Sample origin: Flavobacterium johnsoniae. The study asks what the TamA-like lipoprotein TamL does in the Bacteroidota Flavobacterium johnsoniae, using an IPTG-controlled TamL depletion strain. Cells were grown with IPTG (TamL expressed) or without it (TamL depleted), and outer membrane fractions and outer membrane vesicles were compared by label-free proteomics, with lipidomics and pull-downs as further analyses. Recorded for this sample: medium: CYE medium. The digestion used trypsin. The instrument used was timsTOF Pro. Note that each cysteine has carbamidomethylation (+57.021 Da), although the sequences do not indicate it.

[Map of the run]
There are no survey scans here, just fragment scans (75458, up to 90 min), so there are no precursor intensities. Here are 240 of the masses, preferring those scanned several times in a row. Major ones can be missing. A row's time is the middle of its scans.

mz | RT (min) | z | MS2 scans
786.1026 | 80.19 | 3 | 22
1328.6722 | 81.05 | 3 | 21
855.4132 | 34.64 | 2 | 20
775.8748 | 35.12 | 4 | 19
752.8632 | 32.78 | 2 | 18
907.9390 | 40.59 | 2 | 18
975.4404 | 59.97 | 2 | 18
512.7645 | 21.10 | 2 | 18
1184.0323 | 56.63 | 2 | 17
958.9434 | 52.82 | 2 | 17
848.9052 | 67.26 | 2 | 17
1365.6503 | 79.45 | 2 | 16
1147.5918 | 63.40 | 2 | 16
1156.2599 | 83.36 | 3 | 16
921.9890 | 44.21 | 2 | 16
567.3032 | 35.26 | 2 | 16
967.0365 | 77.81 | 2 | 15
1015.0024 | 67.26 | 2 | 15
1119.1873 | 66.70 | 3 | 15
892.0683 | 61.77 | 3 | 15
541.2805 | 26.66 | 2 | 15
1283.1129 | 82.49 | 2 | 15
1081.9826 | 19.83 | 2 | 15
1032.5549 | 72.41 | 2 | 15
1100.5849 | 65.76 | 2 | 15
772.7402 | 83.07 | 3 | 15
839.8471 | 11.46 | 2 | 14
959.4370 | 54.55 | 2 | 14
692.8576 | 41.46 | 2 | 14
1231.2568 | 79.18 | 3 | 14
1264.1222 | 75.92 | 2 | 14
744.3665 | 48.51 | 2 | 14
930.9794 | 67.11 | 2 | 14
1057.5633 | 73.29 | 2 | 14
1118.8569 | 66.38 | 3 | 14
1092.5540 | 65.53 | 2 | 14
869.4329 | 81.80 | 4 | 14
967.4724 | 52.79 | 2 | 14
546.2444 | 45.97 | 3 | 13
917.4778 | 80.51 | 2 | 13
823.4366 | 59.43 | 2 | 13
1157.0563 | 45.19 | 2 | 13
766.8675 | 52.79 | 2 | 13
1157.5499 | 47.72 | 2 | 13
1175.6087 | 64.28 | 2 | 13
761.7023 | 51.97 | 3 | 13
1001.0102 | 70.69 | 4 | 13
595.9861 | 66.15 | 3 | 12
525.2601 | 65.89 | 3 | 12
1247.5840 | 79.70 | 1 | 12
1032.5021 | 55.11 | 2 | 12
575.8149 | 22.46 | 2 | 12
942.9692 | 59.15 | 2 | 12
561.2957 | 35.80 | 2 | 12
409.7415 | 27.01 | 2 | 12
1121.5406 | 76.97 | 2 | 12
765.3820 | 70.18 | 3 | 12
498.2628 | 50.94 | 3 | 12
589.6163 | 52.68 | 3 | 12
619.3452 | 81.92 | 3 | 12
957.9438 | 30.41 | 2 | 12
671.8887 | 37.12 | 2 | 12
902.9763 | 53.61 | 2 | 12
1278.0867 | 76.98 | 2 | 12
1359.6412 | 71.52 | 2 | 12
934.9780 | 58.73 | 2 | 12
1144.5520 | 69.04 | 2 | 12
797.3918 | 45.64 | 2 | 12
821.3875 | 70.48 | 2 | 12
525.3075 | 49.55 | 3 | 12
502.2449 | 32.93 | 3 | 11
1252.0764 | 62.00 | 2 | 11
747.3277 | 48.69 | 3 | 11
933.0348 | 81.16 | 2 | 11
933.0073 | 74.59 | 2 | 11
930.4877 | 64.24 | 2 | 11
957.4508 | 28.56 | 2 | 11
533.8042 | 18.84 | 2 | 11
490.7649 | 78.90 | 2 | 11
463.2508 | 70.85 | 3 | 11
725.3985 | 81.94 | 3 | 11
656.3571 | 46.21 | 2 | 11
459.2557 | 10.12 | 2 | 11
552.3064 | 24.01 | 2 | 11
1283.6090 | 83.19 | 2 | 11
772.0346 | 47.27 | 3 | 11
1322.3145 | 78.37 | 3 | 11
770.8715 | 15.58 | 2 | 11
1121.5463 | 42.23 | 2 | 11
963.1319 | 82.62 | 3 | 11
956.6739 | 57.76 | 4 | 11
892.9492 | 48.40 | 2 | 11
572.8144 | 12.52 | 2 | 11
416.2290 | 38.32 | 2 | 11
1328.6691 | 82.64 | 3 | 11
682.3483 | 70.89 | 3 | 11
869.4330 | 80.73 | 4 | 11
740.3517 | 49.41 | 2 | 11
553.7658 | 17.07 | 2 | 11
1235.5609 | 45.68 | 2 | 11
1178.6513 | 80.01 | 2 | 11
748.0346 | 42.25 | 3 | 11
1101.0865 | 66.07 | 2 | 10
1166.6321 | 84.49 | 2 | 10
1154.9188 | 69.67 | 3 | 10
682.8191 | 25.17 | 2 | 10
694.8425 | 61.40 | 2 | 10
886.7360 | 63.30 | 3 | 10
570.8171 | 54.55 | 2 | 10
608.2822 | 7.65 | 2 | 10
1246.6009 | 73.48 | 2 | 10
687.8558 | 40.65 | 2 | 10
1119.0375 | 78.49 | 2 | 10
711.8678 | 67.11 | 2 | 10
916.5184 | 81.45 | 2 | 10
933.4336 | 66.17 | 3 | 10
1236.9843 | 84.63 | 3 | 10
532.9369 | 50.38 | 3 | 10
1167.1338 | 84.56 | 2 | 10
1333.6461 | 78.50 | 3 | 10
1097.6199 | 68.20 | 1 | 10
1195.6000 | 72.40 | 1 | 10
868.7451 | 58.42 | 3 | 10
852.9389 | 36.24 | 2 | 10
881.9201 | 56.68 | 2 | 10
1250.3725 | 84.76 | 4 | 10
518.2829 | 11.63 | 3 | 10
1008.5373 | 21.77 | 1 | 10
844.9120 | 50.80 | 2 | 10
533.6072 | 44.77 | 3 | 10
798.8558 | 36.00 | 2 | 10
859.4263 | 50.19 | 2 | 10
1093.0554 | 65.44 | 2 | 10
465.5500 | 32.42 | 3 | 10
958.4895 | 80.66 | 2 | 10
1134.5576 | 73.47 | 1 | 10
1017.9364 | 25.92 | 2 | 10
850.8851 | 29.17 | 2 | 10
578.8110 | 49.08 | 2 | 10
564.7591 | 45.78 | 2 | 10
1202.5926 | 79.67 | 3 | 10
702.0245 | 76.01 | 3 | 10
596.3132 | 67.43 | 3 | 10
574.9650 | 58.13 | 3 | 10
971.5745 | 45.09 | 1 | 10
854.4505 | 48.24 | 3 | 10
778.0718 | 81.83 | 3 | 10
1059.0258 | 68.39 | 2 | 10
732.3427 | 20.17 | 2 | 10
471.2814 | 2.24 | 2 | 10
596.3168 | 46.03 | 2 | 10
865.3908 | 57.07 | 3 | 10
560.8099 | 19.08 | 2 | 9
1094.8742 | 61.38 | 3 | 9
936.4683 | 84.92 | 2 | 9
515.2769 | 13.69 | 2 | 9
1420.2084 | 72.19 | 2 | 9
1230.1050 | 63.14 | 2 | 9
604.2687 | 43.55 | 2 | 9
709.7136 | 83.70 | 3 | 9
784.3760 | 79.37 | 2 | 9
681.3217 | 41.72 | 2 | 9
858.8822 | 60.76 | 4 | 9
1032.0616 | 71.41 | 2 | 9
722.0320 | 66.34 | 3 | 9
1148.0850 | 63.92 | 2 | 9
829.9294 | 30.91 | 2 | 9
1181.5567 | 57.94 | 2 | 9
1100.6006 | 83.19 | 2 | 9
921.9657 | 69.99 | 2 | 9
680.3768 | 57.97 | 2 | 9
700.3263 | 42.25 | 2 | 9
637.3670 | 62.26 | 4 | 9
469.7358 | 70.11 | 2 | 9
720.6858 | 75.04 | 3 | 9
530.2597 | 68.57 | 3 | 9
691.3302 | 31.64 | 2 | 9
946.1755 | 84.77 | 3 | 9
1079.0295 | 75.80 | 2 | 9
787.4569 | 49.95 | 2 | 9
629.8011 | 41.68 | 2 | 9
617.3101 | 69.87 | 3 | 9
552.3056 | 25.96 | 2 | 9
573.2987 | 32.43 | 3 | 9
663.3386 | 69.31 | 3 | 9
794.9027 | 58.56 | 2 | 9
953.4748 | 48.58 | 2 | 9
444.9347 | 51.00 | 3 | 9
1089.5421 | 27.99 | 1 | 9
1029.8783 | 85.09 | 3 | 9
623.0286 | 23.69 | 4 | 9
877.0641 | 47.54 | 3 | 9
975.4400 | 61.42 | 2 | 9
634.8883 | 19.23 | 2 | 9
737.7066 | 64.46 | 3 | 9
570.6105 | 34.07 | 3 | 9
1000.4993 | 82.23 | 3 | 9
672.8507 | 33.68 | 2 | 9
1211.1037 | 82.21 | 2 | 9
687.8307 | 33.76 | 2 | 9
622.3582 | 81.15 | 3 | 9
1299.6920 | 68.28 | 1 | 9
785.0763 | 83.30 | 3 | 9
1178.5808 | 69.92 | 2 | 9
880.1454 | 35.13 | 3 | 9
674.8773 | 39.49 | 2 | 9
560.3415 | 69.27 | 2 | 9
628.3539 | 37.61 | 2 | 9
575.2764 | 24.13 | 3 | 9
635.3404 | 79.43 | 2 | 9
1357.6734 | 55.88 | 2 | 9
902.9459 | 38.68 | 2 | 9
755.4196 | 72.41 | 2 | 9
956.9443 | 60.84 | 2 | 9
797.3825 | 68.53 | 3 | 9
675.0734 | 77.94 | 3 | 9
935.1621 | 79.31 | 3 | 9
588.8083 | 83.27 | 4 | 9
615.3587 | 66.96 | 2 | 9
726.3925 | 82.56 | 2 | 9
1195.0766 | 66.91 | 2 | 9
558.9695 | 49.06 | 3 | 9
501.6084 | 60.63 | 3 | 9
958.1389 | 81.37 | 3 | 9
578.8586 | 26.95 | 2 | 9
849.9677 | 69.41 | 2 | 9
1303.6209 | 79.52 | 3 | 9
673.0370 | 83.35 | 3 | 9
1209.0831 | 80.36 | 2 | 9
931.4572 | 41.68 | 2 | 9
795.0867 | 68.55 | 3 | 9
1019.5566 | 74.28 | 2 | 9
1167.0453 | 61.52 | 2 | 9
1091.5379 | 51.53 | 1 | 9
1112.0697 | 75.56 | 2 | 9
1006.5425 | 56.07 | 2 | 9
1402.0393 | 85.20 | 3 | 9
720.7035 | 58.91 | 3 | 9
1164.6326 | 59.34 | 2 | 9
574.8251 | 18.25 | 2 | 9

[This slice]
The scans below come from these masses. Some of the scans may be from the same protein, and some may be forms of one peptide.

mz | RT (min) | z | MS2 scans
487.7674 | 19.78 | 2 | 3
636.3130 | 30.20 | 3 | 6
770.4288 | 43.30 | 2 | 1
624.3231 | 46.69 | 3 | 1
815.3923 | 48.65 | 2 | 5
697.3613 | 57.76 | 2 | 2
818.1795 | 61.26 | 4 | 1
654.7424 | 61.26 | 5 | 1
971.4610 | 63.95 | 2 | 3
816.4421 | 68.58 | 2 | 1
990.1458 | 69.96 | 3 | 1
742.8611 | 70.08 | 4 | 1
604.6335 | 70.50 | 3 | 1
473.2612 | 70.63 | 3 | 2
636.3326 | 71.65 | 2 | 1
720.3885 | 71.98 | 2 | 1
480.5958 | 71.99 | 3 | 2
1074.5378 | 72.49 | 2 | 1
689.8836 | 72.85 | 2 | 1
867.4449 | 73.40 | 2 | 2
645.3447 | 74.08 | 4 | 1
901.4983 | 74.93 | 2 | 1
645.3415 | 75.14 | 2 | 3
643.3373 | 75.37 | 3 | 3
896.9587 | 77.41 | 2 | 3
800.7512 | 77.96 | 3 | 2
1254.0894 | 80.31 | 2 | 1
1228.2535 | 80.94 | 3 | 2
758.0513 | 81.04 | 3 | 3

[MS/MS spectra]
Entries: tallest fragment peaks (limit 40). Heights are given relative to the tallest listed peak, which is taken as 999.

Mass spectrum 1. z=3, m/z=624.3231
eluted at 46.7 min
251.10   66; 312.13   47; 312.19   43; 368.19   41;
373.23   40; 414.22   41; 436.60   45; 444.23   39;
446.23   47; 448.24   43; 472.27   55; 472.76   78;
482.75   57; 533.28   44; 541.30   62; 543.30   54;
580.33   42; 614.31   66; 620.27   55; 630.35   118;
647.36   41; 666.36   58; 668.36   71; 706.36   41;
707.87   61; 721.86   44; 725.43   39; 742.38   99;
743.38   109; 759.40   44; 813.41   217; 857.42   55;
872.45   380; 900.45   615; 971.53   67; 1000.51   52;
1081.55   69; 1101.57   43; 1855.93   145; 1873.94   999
Ions assigned:
742.38	y6
813.41	y7
900.45	y8
630.35	b6
872.45	b9
971.53	b10
541.30	b5-H2O
446.23	int(KTTD)
Sequence: IKTTDAAGNVSAYSTPFK [probable]
From: Fibronectin, type III domain protein (Fjoh_0621, A5FMB7)

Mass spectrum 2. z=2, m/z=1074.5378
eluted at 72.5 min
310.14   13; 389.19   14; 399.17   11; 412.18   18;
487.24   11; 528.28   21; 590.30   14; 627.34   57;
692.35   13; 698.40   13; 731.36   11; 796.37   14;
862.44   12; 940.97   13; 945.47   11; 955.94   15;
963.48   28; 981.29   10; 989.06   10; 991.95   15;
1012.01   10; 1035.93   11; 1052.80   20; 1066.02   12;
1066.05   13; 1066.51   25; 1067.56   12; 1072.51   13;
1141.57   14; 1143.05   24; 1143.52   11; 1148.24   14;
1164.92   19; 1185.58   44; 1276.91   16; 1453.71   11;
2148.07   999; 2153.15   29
Ions assigned:
590.30	y5
963.48	y8
528.28	b5
627.34	b6
1072.51	b10
1185.58	b11
945.47	y8-H2O
1066.02	precursor-NH3++
2148.07	precursor
Sequence: DGNKLVAENMIPFEEINSK [probable]
From: Glu/Leu/Phe/Val dehydrogenase, C terminal (Fjoh_0457, A5FMS4)

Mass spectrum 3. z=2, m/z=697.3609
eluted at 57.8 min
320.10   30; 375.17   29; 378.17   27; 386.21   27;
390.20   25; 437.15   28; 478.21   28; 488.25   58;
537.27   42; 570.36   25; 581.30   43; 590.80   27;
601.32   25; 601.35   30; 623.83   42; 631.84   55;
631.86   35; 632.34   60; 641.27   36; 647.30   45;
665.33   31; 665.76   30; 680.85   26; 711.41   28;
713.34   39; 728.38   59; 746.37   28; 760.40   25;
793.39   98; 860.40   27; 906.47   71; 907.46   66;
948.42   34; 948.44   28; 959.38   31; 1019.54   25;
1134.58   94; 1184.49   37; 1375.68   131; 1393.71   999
Ions assigned:
390.20	y3
537.27	y4
665.33	y5
793.39	y6
906.47	y7
1019.54	y8
1134.58	y9
631.84	y10++
375.17	b3
488.25	b4
601.35	b5
647.30	y5-H2O
1393.71	precursor
632.34	y10++ isotope
Sequence: MKDLLQQFENK [secure]
From: Glu/Leu/Phe/Val dehydrogenase, C terminal (Fjoh_0457, A5FMS4)

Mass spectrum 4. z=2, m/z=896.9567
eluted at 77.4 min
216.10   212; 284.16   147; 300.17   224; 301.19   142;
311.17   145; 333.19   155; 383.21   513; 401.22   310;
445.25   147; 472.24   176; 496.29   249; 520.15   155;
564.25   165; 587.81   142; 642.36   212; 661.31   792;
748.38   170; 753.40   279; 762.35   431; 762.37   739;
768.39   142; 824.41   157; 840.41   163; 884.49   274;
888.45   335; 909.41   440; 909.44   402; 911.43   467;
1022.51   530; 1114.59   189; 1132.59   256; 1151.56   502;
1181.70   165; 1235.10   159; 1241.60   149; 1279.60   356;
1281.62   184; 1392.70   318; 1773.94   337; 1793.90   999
Ions assigned:
333.19	y3
564.25	y5
661.31	y6
762.35	y7
909.41	y8
1022.51	y9
1151.56	y10
1279.60	y12
1392.70	y13
840.41	y15++
300.17	b2
401.22	b3
642.36	b6
884.49	b8
1132.59	b10
383.21	b3-H2O
496.29	b4-H2O
753.40	b7-H2O
1114.59	b10-H2O
888.45	precursor-NH3++
Sequence: IWTIGAEIFTPCAASR [secure]
From: Glu/Leu/Phe/Val dehydrogenase, C terminal (Fjoh_0457, A5FMS4)

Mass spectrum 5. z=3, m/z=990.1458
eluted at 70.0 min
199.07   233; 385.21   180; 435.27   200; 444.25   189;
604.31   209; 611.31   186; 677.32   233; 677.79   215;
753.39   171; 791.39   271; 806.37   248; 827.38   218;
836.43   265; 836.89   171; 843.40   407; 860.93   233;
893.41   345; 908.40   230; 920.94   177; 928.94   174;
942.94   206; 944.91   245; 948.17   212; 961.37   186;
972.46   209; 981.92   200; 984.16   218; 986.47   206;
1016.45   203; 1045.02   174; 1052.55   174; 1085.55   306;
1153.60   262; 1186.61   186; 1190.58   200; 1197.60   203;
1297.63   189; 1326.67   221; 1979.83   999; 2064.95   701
Ions assigned:
385.21	y3
843.40	y8
1297.63	y12
2064.95	y19
791.39	b7
1326.67	b12
893.41	b16++
942.94	b17++
611.31	b11-H2O++
827.38	b15-H2O++
1190.58	b22-H2O++
984.16	precursor-H2O+++
Sequence: DSAIKFELFTSSSEENVIQGSQEGHTK [probable]
From: Ferredoxin (Fjoh_1048, A5FL38)

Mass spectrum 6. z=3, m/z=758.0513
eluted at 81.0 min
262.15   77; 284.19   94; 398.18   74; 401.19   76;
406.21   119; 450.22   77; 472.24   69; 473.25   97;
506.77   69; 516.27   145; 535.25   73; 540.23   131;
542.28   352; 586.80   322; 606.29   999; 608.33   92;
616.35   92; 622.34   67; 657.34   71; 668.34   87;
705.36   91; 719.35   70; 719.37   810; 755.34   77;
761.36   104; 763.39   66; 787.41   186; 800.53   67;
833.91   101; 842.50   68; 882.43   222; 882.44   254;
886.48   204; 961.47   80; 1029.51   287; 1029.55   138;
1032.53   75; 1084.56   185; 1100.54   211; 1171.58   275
Ions assigned:
406.21	y4
535.25	y5
606.29	y6
719.37	y7
882.44	y8
1029.51	y9
1100.54	y10
1171.58	y11
284.19	b3
616.35	b6
787.41	b8
886.48	b9
1084.56	b12-NH3
Sequence: AIVQGFGNVGSAAAFYLAEMGAK [secure]
From: Glu/Leu/Phe/Val dehydrogenase, C terminal (Fjoh_0457, A5FMS4)

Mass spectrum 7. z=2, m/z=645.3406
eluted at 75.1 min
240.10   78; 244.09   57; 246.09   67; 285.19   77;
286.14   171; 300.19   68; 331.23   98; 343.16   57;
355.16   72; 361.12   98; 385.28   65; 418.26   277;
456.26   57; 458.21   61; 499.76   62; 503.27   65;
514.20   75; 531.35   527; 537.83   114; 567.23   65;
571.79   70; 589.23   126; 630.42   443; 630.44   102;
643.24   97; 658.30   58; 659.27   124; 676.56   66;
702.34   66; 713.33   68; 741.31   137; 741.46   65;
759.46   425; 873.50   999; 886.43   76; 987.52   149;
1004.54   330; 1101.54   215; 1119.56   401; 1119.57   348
Ions assigned:
331.23	y3
418.26	y4
531.35	y5
630.42	y6
759.46	y7
873.50	y8
1004.54	y9
1119.57	y10
286.14	b3
987.52	y9-NH3
514.20	b5-NH3
643.24	b6-NH3
244.09	int(NE)
300.19	int(VLS)
343.16	int(NEV)
Sequence: GLDMNEVLSLAK [secure]
From: Glu/Leu/Phe/Val dehydrogenase, C terminal (Fjoh_0457, A5FMS4)

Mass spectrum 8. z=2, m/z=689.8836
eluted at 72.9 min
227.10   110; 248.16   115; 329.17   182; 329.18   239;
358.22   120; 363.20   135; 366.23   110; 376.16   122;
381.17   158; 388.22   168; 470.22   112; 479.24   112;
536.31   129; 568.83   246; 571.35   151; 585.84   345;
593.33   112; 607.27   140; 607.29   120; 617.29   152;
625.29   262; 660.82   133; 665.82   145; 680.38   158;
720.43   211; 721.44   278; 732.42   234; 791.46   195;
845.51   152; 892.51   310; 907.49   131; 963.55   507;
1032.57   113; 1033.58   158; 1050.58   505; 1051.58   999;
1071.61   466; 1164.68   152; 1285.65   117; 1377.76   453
Ions assigned:
720.43	y6
791.46	y7
892.51	y8
963.55	y9
1050.58	y10
329.18	b3
1032.57	y10-H2O
470.22	b5-NH3
Sequence: TNISATAFEIALK [probable]
From: Glu/Leu/Phe/Val dehydrogenase, C terminal (Fjoh_0457, A5FMS4)

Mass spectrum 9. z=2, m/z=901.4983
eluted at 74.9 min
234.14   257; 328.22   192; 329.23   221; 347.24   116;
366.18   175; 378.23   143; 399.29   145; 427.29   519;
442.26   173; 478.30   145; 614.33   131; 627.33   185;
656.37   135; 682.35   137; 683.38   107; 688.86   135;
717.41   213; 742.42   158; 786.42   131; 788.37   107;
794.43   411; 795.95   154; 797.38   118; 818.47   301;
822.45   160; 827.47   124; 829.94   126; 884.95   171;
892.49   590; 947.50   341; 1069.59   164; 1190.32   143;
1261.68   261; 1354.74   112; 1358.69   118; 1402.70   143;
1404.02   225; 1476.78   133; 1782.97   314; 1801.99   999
Ions assigned:
234.14	y2
347.24	y3
717.41	y6
818.47	y7
947.50	y8
1261.68	y11
794.43	y14++
328.22	b3
427.29	b4
742.42	b7
1358.69	y12-NH3
892.49	precursor-H2O++
1801.99	precursor
Sequence: TILVNNSLETLQELSK [secure]
From: UDP-N-acetylmuramoyl-tripeptide--D-alanyl-D-alanine ligase (murF, Q8KRM7)

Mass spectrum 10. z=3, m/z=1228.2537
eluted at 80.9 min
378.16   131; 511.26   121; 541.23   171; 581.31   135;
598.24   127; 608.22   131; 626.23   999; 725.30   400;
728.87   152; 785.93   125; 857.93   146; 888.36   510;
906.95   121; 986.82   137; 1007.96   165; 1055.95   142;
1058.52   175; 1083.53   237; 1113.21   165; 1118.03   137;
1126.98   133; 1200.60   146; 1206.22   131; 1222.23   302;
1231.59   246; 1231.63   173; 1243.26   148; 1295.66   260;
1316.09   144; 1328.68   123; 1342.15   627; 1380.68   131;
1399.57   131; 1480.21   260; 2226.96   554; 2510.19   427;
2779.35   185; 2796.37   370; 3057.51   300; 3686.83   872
Ions assigned:
626.23	y5
725.30	y6
888.36	y7
2510.19	y22
3057.51	b28
608.22	y5-H2O
1222.23	precursor-H2O+++
378.16	int(YVD)
541.23	int(YVDY)
Sequence: NSILTDSEIAEGLILTCQAHPTSETIYVDYDDV [uncertain]
From: Ferredoxin (Fjoh_1048, A5FL38), if the peptide is right

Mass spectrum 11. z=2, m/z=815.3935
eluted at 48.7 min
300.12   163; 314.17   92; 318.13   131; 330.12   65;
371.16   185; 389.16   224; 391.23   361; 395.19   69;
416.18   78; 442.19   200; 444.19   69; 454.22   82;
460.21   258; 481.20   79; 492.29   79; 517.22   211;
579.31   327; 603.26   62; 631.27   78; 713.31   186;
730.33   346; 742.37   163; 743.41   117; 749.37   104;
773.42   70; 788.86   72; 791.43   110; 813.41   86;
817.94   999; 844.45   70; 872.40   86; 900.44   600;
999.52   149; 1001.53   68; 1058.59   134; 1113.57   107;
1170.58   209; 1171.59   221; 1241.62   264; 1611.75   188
Relative to scan 1, the neutral mass is about 241.18 Da lighter. The peaks in common include that scan's y6, y7 and y8. Shifted by that mass: scan 1's b9 to 631.27 (b7 here), b10 to 730.33 (b8 here).
Ions assigned:
391.23	y3
492.29	y4
579.31	y5
742.37	y6
813.41	y7
900.44	y8
999.52	y9
1113.57	y10
1170.58	y11
1241.62	y12
318.13	b3
389.16	b4
460.21	b5
517.22	b6
631.27	b7
730.33	b8
300.12	b3-H2O
371.16	b4-H2O
442.19	b5-H2O
713.31	b8-NH3
1171.59	y11 isotope
Sequence: TTDAAGNVSAYSTPFK [secure]
From: Fibronectin, type III domain protein (Fjoh_0621, A5FMB7)

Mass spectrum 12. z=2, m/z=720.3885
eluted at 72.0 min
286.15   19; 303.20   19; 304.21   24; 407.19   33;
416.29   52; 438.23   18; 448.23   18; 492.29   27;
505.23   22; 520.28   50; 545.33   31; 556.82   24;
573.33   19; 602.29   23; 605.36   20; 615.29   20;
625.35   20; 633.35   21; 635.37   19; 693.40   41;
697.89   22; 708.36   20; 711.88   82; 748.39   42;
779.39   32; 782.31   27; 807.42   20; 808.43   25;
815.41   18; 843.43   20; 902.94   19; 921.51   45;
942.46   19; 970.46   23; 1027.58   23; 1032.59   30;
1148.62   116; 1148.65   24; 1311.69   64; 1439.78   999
Ions assigned:
303.20	y3
416.29	y4
545.33	y5
807.42	y7
1148.62	y10
1311.69	y11
407.19	b3
520.28	b4
633.35	b5
748.39	b6
448.23	b7++
605.36	a5
711.88	precursor-NH3++
1439.78	precursor
505.23	int(IDFE)
Sequence: KYDIIDFELGVK [secure]
From: Serine--tRNA ligase (SAMN05444388_10839, A0A1M5R7Y6)

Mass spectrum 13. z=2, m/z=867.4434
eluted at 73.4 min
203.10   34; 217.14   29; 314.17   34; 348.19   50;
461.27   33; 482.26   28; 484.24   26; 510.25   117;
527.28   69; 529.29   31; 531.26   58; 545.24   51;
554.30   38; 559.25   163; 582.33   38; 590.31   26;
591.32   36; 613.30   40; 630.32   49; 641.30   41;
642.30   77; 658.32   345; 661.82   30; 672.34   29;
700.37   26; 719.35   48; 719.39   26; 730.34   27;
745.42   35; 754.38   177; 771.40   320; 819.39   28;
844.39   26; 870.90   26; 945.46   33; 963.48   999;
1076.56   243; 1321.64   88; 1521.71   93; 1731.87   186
Relative to scan 2, this peptide measures about 414.19 Da lighter. Shared peaks include that scan's y5 and y8. Moved by the same mass: scan 2's b10 to 658.32 (b6 here), b11 to 771.40 (b7 here).
Ions assigned:
348.19	y3
461.27	y4
590.31	y5
719.35	y6
963.48	y8
1076.56	y9
1321.64	y11
1521.71	y13
527.28	b5
658.32	b6
771.40	b7
945.46	y8-H2O
510.25	b5-NH3
641.30	b6-NH3
754.38	b7-NH3
630.32	a6
730.34	int(PFEEIN)
Sequence: LVAENMIPFEEINSK [secure]
From: Glu/Leu/Phe/Val dehydrogenase, C terminal (Fjoh_0457, A5FMS4)

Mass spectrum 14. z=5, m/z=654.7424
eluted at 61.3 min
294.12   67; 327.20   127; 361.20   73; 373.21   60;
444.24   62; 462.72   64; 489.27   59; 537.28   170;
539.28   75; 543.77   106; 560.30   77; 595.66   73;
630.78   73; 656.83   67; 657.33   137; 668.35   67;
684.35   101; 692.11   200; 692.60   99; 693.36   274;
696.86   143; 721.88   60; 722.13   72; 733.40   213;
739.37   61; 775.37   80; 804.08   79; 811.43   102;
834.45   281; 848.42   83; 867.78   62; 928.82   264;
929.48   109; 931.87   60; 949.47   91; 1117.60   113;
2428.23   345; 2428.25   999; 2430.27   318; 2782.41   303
Ions assigned:
537.28	y5
733.40	y7
834.45	y8
949.47	y9
543.77	y10++
2428.23	y23
2782.41	y27
Sequence: SSTIVPSGIPVHRPMGQTLPAGHDTPVFGASR [uncertain]
From: fumarylacetoacetase (SAMN05444388_104173, A0A1M6V0W7), if the peptide is right

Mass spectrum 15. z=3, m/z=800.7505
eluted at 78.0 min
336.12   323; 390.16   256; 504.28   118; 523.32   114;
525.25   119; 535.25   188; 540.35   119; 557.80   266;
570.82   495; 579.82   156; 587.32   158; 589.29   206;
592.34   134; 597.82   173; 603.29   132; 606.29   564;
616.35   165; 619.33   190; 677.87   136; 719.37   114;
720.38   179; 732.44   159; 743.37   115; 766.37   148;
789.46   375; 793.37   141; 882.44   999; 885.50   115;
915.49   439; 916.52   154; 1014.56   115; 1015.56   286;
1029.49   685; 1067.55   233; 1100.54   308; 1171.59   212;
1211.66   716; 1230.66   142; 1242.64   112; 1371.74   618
Compared with scan 6, the neutral mass is about 128.10 Da heavier. Shared peaks include that scan's y5, y6, y7, y8, y9, y10 and y11. Moved by the same mass: that scan's b8 to 915.49 (b9 here), b9 to 1014.56 (b10 here).
Ions assigned:
535.25	y5
606.29	y6
719.37	y7
882.44	y8
1029.49	y9
1100.54	y10
1171.59	y11
1242.64	y12
743.37	y15++
540.35	b5
915.49	b9
1014.56	b10
579.82	b12++
1371.74	b15
523.32	b5-NH3
570.82	b12-H2O++
1211.66	b13-H2O
677.87	b15-NH3++
Sequence: KAIVQGFGNVGSAAAFYLAEMGAK [probable]
From: Glu/Leu/Phe/Val dehydrogenase, C terminal (Fjoh_0457, A5FMS4)
Probably co-isolated: GDYVVDYGFSLLPR/2 at m/z 800.90, with b3 336.12, y6 732.44, y7 789.46, y9 1067.55

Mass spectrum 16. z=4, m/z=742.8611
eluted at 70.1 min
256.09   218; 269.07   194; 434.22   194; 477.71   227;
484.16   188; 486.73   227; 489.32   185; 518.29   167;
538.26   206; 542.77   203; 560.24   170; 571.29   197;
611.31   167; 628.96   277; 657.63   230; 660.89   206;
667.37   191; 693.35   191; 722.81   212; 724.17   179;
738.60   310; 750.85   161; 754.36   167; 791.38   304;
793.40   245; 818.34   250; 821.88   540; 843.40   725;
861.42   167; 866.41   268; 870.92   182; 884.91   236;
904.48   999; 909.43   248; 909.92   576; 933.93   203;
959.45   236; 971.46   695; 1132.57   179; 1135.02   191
Ions assigned:
571.29	y5
843.40	y8
971.46	y9
542.77	y10++
821.88	y15++
959.45	y18++
861.42	y23+++
791.38	b7
904.48	b8
477.71	y9-NH3++
256.09	b3-H2O
611.31	b11-H2O++
884.91	b16-NH3++
933.93	b17-H2O++
738.60	precursor-NH3++++
Sequence: DSAIKFELFTSSSEENVIQGSQEGHTK [probable]
From: Ferredoxin (Fjoh_1048, A5FL38)

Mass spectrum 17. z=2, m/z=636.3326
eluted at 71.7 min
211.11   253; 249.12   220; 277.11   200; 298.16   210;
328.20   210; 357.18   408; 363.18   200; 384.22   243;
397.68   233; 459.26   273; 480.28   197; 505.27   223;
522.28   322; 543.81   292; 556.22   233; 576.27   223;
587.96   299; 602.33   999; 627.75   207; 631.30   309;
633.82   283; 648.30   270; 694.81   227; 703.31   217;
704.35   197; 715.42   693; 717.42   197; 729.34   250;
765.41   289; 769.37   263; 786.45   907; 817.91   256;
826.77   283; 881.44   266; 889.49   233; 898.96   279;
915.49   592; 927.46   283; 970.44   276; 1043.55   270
Ions assigned:
602.33	y5
715.42	y6
786.45	y7
915.49	y8
1043.55	y9
522.28	y9++
357.18	b3
211.11	b2-H2O
Sequence: DLQEALDQIAR [secure]
From: Methyltransferase type 12 (Fjoh_3807, A5FDA1)

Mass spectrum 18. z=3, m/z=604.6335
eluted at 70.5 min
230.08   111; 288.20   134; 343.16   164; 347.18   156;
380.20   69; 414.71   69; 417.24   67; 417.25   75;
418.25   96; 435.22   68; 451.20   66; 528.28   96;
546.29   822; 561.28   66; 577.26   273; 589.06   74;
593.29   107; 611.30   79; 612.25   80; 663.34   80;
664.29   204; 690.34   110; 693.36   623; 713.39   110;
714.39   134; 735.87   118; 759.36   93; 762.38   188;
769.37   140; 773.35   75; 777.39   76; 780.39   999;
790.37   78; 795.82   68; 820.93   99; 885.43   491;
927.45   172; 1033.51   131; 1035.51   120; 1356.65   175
Ions assigned:
288.20	y2
417.25	y3
546.29	y4
693.36	y5
347.18	y5++
780.39	y6
927.45	y7
1356.65	y11
230.08	b3
343.16	b4
713.39	b7
414.71	b8++
885.43	b9
528.28	y4-H2O
762.38	y6-H2O
Sequence: DGGLIKEDGFSFEEIR [secure]
From: Glu/Leu/Phe/Val dehydrogenase, C terminal (Fjoh_0457, A5FMS4)

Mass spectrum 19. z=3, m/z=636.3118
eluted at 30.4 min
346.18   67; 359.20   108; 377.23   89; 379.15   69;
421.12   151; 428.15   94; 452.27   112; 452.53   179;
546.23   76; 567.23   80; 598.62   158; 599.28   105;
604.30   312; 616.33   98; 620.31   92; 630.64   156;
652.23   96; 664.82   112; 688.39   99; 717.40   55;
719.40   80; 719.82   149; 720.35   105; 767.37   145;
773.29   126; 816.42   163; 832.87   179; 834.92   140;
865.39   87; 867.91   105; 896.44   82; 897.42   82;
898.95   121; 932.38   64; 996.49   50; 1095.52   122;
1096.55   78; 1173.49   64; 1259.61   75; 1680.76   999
Ions assigned: none made
Sequence: unknown

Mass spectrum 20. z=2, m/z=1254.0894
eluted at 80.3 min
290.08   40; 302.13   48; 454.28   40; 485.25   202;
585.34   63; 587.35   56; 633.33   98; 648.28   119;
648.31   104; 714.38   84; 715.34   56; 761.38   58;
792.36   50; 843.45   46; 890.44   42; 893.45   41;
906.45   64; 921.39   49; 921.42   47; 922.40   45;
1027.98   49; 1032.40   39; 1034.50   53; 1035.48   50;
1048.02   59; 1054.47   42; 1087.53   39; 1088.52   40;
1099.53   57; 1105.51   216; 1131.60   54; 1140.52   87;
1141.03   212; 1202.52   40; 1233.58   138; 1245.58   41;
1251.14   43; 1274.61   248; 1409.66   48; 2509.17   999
Ions assigned:
485.25	y3
648.31	y4
890.44	y6
1140.52	y17++
585.34	b5
714.38	b6
1099.53	b9
1245.58	precursor-NH3++
1141.03	y17++ isotope
Sequence: NIPLFECPQQNFEEIYYFR [probable]

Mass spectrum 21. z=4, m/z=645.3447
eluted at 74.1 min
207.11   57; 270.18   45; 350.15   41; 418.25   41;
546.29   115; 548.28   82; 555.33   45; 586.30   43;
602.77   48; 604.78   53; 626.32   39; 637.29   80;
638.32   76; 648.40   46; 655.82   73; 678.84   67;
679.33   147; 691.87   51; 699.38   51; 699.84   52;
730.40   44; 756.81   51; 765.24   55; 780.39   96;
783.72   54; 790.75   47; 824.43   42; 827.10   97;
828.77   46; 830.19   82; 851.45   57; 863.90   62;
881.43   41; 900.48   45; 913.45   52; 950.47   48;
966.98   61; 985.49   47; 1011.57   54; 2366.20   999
Ions assigned:
546.29	y4
780.39	y6
678.84	y11++
2366.20	y21
827.10	y22+++
270.18	b3
555.33	b11++
Sequence: VIGIIDRDGGLIKEDGFSFEEIR [probable]
From: Glu/Leu/Phe/Val dehydrogenase, C terminal (Fjoh_0457, A5FMS4)

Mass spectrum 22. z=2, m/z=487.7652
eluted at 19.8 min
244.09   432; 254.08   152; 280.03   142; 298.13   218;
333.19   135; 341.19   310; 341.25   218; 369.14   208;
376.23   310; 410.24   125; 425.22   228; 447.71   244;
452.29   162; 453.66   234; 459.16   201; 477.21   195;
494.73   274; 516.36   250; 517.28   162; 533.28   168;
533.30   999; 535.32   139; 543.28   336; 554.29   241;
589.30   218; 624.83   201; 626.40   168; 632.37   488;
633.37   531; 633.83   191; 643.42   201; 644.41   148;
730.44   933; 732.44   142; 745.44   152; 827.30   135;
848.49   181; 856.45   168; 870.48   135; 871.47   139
Ions assigned:
333.19	y3
533.30	y5
632.37	y6
244.09	b2
543.28	b5
Sequence: ENVVTVGTR [secure]
From: fumarylacetoacetase (SAMN05444388_104173, A0A1M6V0W7)

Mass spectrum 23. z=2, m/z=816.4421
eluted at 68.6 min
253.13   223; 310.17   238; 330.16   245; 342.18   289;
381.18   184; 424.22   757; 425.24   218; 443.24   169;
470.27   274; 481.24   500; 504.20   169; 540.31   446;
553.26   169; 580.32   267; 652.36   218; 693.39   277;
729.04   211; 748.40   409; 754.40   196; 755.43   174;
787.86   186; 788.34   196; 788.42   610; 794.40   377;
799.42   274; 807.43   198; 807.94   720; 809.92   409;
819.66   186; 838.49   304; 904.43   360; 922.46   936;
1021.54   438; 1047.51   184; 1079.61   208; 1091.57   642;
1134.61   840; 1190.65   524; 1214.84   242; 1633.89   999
Ions assigned:
310.17	y2
424.22	y3
553.26	y4
794.40	y6
922.46	y7
1021.54	y8
1134.61	y9
342.18	b4
838.49	b9
1079.61	b11
904.43	y7-H2O
481.24	b6-NH3
693.39	b8-NH3
1190.65	b12-H2O
807.43	precursor-H2O++
807.94	precursor-NH3++
Sequence: GIGNGVLVQQLENYK [secure]
From: Short-chain dehydrogenase/reductase SDR (Fjoh_3742, A5FDG5)

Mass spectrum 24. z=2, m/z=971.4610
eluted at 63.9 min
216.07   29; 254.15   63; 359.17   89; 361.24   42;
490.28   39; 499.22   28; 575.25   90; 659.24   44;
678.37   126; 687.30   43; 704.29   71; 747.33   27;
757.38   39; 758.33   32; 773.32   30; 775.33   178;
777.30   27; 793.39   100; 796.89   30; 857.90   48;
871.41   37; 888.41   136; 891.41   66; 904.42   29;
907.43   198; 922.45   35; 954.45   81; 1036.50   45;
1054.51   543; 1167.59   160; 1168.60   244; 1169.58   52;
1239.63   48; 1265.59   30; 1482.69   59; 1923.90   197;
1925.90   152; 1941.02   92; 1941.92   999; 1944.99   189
Ions assigned:
361.24	y3
678.37	y6
793.39	y7
907.43	y8
1054.51	y9
1167.59	y10
1482.69	y13
857.90	y15++
359.17	b3
575.25	b5
704.29	b6
775.33	b7
888.41	b8
1036.50	y9-H2O
1941.92	precursor
Sequence: VQMTDEAIFNDTSETIK [secure]
From: Glu/Leu/Phe/Val dehydrogenase, C terminal (Fjoh_0457, A5FMS4)

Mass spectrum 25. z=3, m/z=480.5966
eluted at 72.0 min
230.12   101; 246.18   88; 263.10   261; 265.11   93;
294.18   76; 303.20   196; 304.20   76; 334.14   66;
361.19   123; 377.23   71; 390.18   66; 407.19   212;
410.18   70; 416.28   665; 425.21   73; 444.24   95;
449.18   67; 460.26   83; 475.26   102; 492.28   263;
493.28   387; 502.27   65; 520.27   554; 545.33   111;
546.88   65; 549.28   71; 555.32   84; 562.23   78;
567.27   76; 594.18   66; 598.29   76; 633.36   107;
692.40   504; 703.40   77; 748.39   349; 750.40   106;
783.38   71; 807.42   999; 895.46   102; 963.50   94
The same neutral mass as scan 12, in a different charge state and at about the same time. The peaks in common include scan 12's b3, b4, b5, b6, y3, y4, y5 and y7.
Ions assigned:
246.18	y2
303.20	y3
416.28	y4
545.33	y5
692.40	y6
807.42	y7
407.19	b3
520.27	b4
633.36	b5
748.39	b6
895.46	b7
502.27	b4-H2O
263.10	int(DF)
Sequence: KYDIIDFELGVK [secure]
From: Serine--tRNA ligase (SAMN05444388_10839, A0A1M5R7Y6)

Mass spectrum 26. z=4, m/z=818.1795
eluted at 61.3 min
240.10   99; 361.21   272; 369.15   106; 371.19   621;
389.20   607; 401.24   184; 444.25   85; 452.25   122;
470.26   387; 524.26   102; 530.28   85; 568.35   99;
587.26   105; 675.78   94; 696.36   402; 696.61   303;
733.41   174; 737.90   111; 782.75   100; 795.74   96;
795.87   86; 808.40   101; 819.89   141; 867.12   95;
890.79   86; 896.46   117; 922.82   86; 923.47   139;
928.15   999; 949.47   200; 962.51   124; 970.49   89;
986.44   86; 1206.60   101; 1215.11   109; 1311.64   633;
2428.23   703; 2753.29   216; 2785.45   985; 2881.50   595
Ions assigned:
949.47	y9
1311.64	y13
2428.23	y23
928.15	y27+++
2881.50	y28
389.20	b4
371.19	b4-H2O
470.26	b5-H2O
361.21	a4
452.25	int(PSGIP)
Sequence: SSTIVPSGIPVHRPMGQTLPAGHDTPVFGASR [uncertain]
From: fumarylacetoacetase (SAMN05444388_104173, A0A1M6V0W7), if the peptide is right

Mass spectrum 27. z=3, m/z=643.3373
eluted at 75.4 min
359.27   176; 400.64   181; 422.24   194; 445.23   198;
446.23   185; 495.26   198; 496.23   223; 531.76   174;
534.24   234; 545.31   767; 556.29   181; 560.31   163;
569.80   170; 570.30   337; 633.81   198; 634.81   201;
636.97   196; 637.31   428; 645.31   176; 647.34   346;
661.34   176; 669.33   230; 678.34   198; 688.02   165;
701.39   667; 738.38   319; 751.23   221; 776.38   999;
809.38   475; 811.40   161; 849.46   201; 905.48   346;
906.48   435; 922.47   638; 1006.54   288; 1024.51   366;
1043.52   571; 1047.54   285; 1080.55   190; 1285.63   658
Ions assigned:
545.31	y5
701.39	y7
905.48	y9
1006.54	y10
560.31	y11++
678.34	b6
809.38	b7
922.47	b8
1080.55	b10
495.26	y10-NH3++
531.76	b10-H2O++
633.81	b12-H2O++
Sequence: KYTVADMITGFGVAEAVR [probable]
From: Glu/Leu/Phe/Val dehydrogenase, C terminal (Fjoh_0457, A5FMS4)

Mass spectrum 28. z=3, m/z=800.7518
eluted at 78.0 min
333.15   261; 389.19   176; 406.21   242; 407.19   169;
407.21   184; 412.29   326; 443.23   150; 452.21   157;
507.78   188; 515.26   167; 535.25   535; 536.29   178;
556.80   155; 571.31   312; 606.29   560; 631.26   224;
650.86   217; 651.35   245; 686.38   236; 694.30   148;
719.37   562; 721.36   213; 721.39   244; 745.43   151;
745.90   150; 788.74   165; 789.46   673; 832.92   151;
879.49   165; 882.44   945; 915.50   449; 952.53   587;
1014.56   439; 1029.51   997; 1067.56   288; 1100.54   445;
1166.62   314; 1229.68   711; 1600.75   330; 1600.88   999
The same precursor as scan 15 and at about the same time. The peaks in common include scan 15's b9, b10, y5, y6, y7, y8, y9 and y10.
Ions assigned:
406.21	y4
535.25	y5
606.29	y6
719.37	y7
882.44	y8
1029.51	y9
515.26	y9++
1100.54	y10
412.29	b4
915.50	b9
1014.56	b10
1229.68	b13
650.86	b14++
686.38	b15++
389.19	y4-NH3
571.31	b12-NH3++
832.92	b17-NH3++
651.35	b14++ isotope
Sequence: KAIVQGFGNVGSAAAFYLAEMGAK [probable]
From: Glu/Leu/Phe/Val dehydrogenase, C terminal (Fjoh_0457, A5FMS4)

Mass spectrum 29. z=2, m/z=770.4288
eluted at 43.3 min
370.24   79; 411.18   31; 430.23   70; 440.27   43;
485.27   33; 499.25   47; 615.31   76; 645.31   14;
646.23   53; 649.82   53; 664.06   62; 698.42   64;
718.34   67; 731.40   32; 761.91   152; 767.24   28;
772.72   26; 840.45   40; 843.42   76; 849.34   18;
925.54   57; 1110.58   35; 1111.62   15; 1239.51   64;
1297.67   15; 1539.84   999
Ions assigned:
430.23	y4
615.31	y6
843.42	y8
370.24	b4
485.27	b5
925.54	b9
761.91	precursor-NH3++
1539.84	precursor
Sequence: LKAGDVLEVGQPEGK [probable]
From: Ferredoxin (Fjoh_1048, A5FL38)

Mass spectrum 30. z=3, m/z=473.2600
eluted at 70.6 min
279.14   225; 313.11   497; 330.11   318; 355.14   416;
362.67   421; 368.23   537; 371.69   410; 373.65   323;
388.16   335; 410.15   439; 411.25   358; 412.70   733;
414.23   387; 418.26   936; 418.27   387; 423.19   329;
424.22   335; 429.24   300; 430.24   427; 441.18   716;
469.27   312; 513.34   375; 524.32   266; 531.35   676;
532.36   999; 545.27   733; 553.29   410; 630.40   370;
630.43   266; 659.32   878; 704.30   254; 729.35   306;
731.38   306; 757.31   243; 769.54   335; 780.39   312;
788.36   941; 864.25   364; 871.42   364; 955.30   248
Against scan 7, the neutral mass is about 128.09 Da heavier. The peaks in common include scan 7's y4 and y5. Shifted by that mass: scan 7's b3 to 414.23 (b4 here).
Ions assigned:
418.26	y4
531.35	y5
414.23	b4
545.27	b5
659.32	b6
788.36	b7
513.34	y5-H2O
Sequence: KGLDMNEVLSLAK [secure]
From: Glu/Leu/Phe/Val dehydrogenase, C terminal (Fjoh_0457, A5FMS4)

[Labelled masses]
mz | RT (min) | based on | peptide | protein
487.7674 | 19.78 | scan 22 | ENVVTVGTR | fumarylacetoacetase (A0A1M6V0W7)
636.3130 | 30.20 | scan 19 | not assigned | -
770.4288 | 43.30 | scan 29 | LKAGDVLEVGQPEGK | Ferredoxin (A5FL38)
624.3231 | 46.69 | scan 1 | IKTTDAAGNVSAYSTPFK | Fibronectin, type III domain protein (A5FMB7)
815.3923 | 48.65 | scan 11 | TTDAAGNVSAYSTPFK | Fibronectin, type III domain protein (A5FMB7)
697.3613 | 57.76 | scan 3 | MKDLLQQFENK | Glu/Leu/Phe/Val dehydrogenase, C terminal (A5FMS4)
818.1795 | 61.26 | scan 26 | SSTIVPSGIPVHRPMGQTLPAGHDTPVFGASR (uncertain) | fumarylacetoacetase (A0A1M6V0W7), if the peptide is right
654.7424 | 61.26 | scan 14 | SSTIVPSGIPVHRPMGQTLPAGHDTPVFGASR (uncertain) | fumarylacetoacetase (A0A1M6V0W7), if the peptide is right
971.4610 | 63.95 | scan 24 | VQMTDEAIFNDTSETIK | Glu/Leu/Phe/Val dehydrogenase, C terminal (A5FMS4)
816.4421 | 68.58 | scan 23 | GIGNGVLVQQLENYK | Short-chain dehydrogenase/reductase SDR (A5FDG5)
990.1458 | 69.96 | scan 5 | DSAIKFELFTSSSEENVIQGSQEGHTK | Ferredoxin (A5FL38)
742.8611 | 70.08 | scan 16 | DSAIKFELFTSSSEENVIQGSQEGHTK | Ferredoxin (A5FL38)
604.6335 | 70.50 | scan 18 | DGGLIKEDGFSFEEIR | Glu/Leu/Phe/Val dehydrogenase, C terminal (A5FMS4)
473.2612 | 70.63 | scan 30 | KGLDMNEVLSLAK | Glu/Leu/Phe/Val dehydrogenase, C terminal (A5FMS4)
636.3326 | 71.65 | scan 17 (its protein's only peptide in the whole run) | DLQEALDQIAR | Methyltransferase type 12 (A5FDA1) (rests on one peptide)
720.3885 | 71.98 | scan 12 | KYDIIDFELGVK | Serine--tRNA ligase (A0A1M5R7Y6)
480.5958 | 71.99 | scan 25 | KYDIIDFELGVK | Serine--tRNA ligase (A0A1M5R7Y6)
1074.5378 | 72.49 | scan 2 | DGNKLVAENMIPFEEINSK | Glu/Leu/Phe/Val dehydrogenase, C terminal (A5FMS4)
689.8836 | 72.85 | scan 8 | TNISATAFEIALK | Glu/Leu/Phe/Val dehydrogenase, C terminal (A5FMS4)
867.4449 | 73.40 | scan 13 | LVAENMIPFEEINSK | Glu/Leu/Phe/Val dehydrogenase, C terminal (A5FMS4)
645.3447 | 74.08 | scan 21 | VIGIIDRDGGLIKEDGFSFEEIR | Glu/Leu/Phe/Val dehydrogenase, C terminal (A5FMS4)
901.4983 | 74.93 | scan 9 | TILVNNSLETLQELSK | murF
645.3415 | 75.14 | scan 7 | GLDMNEVLSLAK | Glu/Leu/Phe/Val dehydrogenase, C terminal (A5FMS4)
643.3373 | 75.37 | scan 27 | KYTVADMITGFGVAEAVR | Glu/Leu/Phe/Val dehydrogenase, C terminal (A5FMS4)
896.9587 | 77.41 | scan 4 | IWTIGAEIFTPCAASR | Glu/Leu/Phe/Val dehydrogenase, C terminal (A5FMS4)
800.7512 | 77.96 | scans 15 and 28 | KAIVQGFGNVGSAAAFYLAEMGAK | Glu/Leu/Phe/Val dehydrogenase, C terminal (A5FMS4)
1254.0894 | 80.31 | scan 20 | NIPLFECPQQNFEEIYYFR | -
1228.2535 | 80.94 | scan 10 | NSILTDSEIAEGLILTCQAHPTSETIYVDYDDV (uncertain) | Ferredoxin (A5FL38), if the peptide is right
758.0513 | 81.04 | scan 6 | AIVQGFGNVGSAAAFYLAEMGAK | Glu/Leu/Phe/Val dehydrogenase, C terminal (A5FMS4)

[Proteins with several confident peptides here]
- Scans 1 and 11: 2 peptides of Fibronectin, type III domain protein (Fjoh_0621, A5FMB7). These scans cover residues 297-314 of its 318 residues.
- Scans 2, 3, 4, 6, 7, 8, 13, 15, 18, 21, 24, 27, 28 and 30: 13 peptides of Glu/Leu/Phe/Val dehydrogenase, C terminal (Fjoh_0457, A5FMS4). These scans cover residues 1-11, 48-60, 177-194, 208-254, 261-295, 363-379 and 393-405 of its 408 residues.
- Scans 5, 16 and 29: 2 peptides of Ferredoxin (Fjoh_1048, A5FL38). These scans cover residues 88-102 and 235-261 of its 350 residues. Scan 10 may belong here too.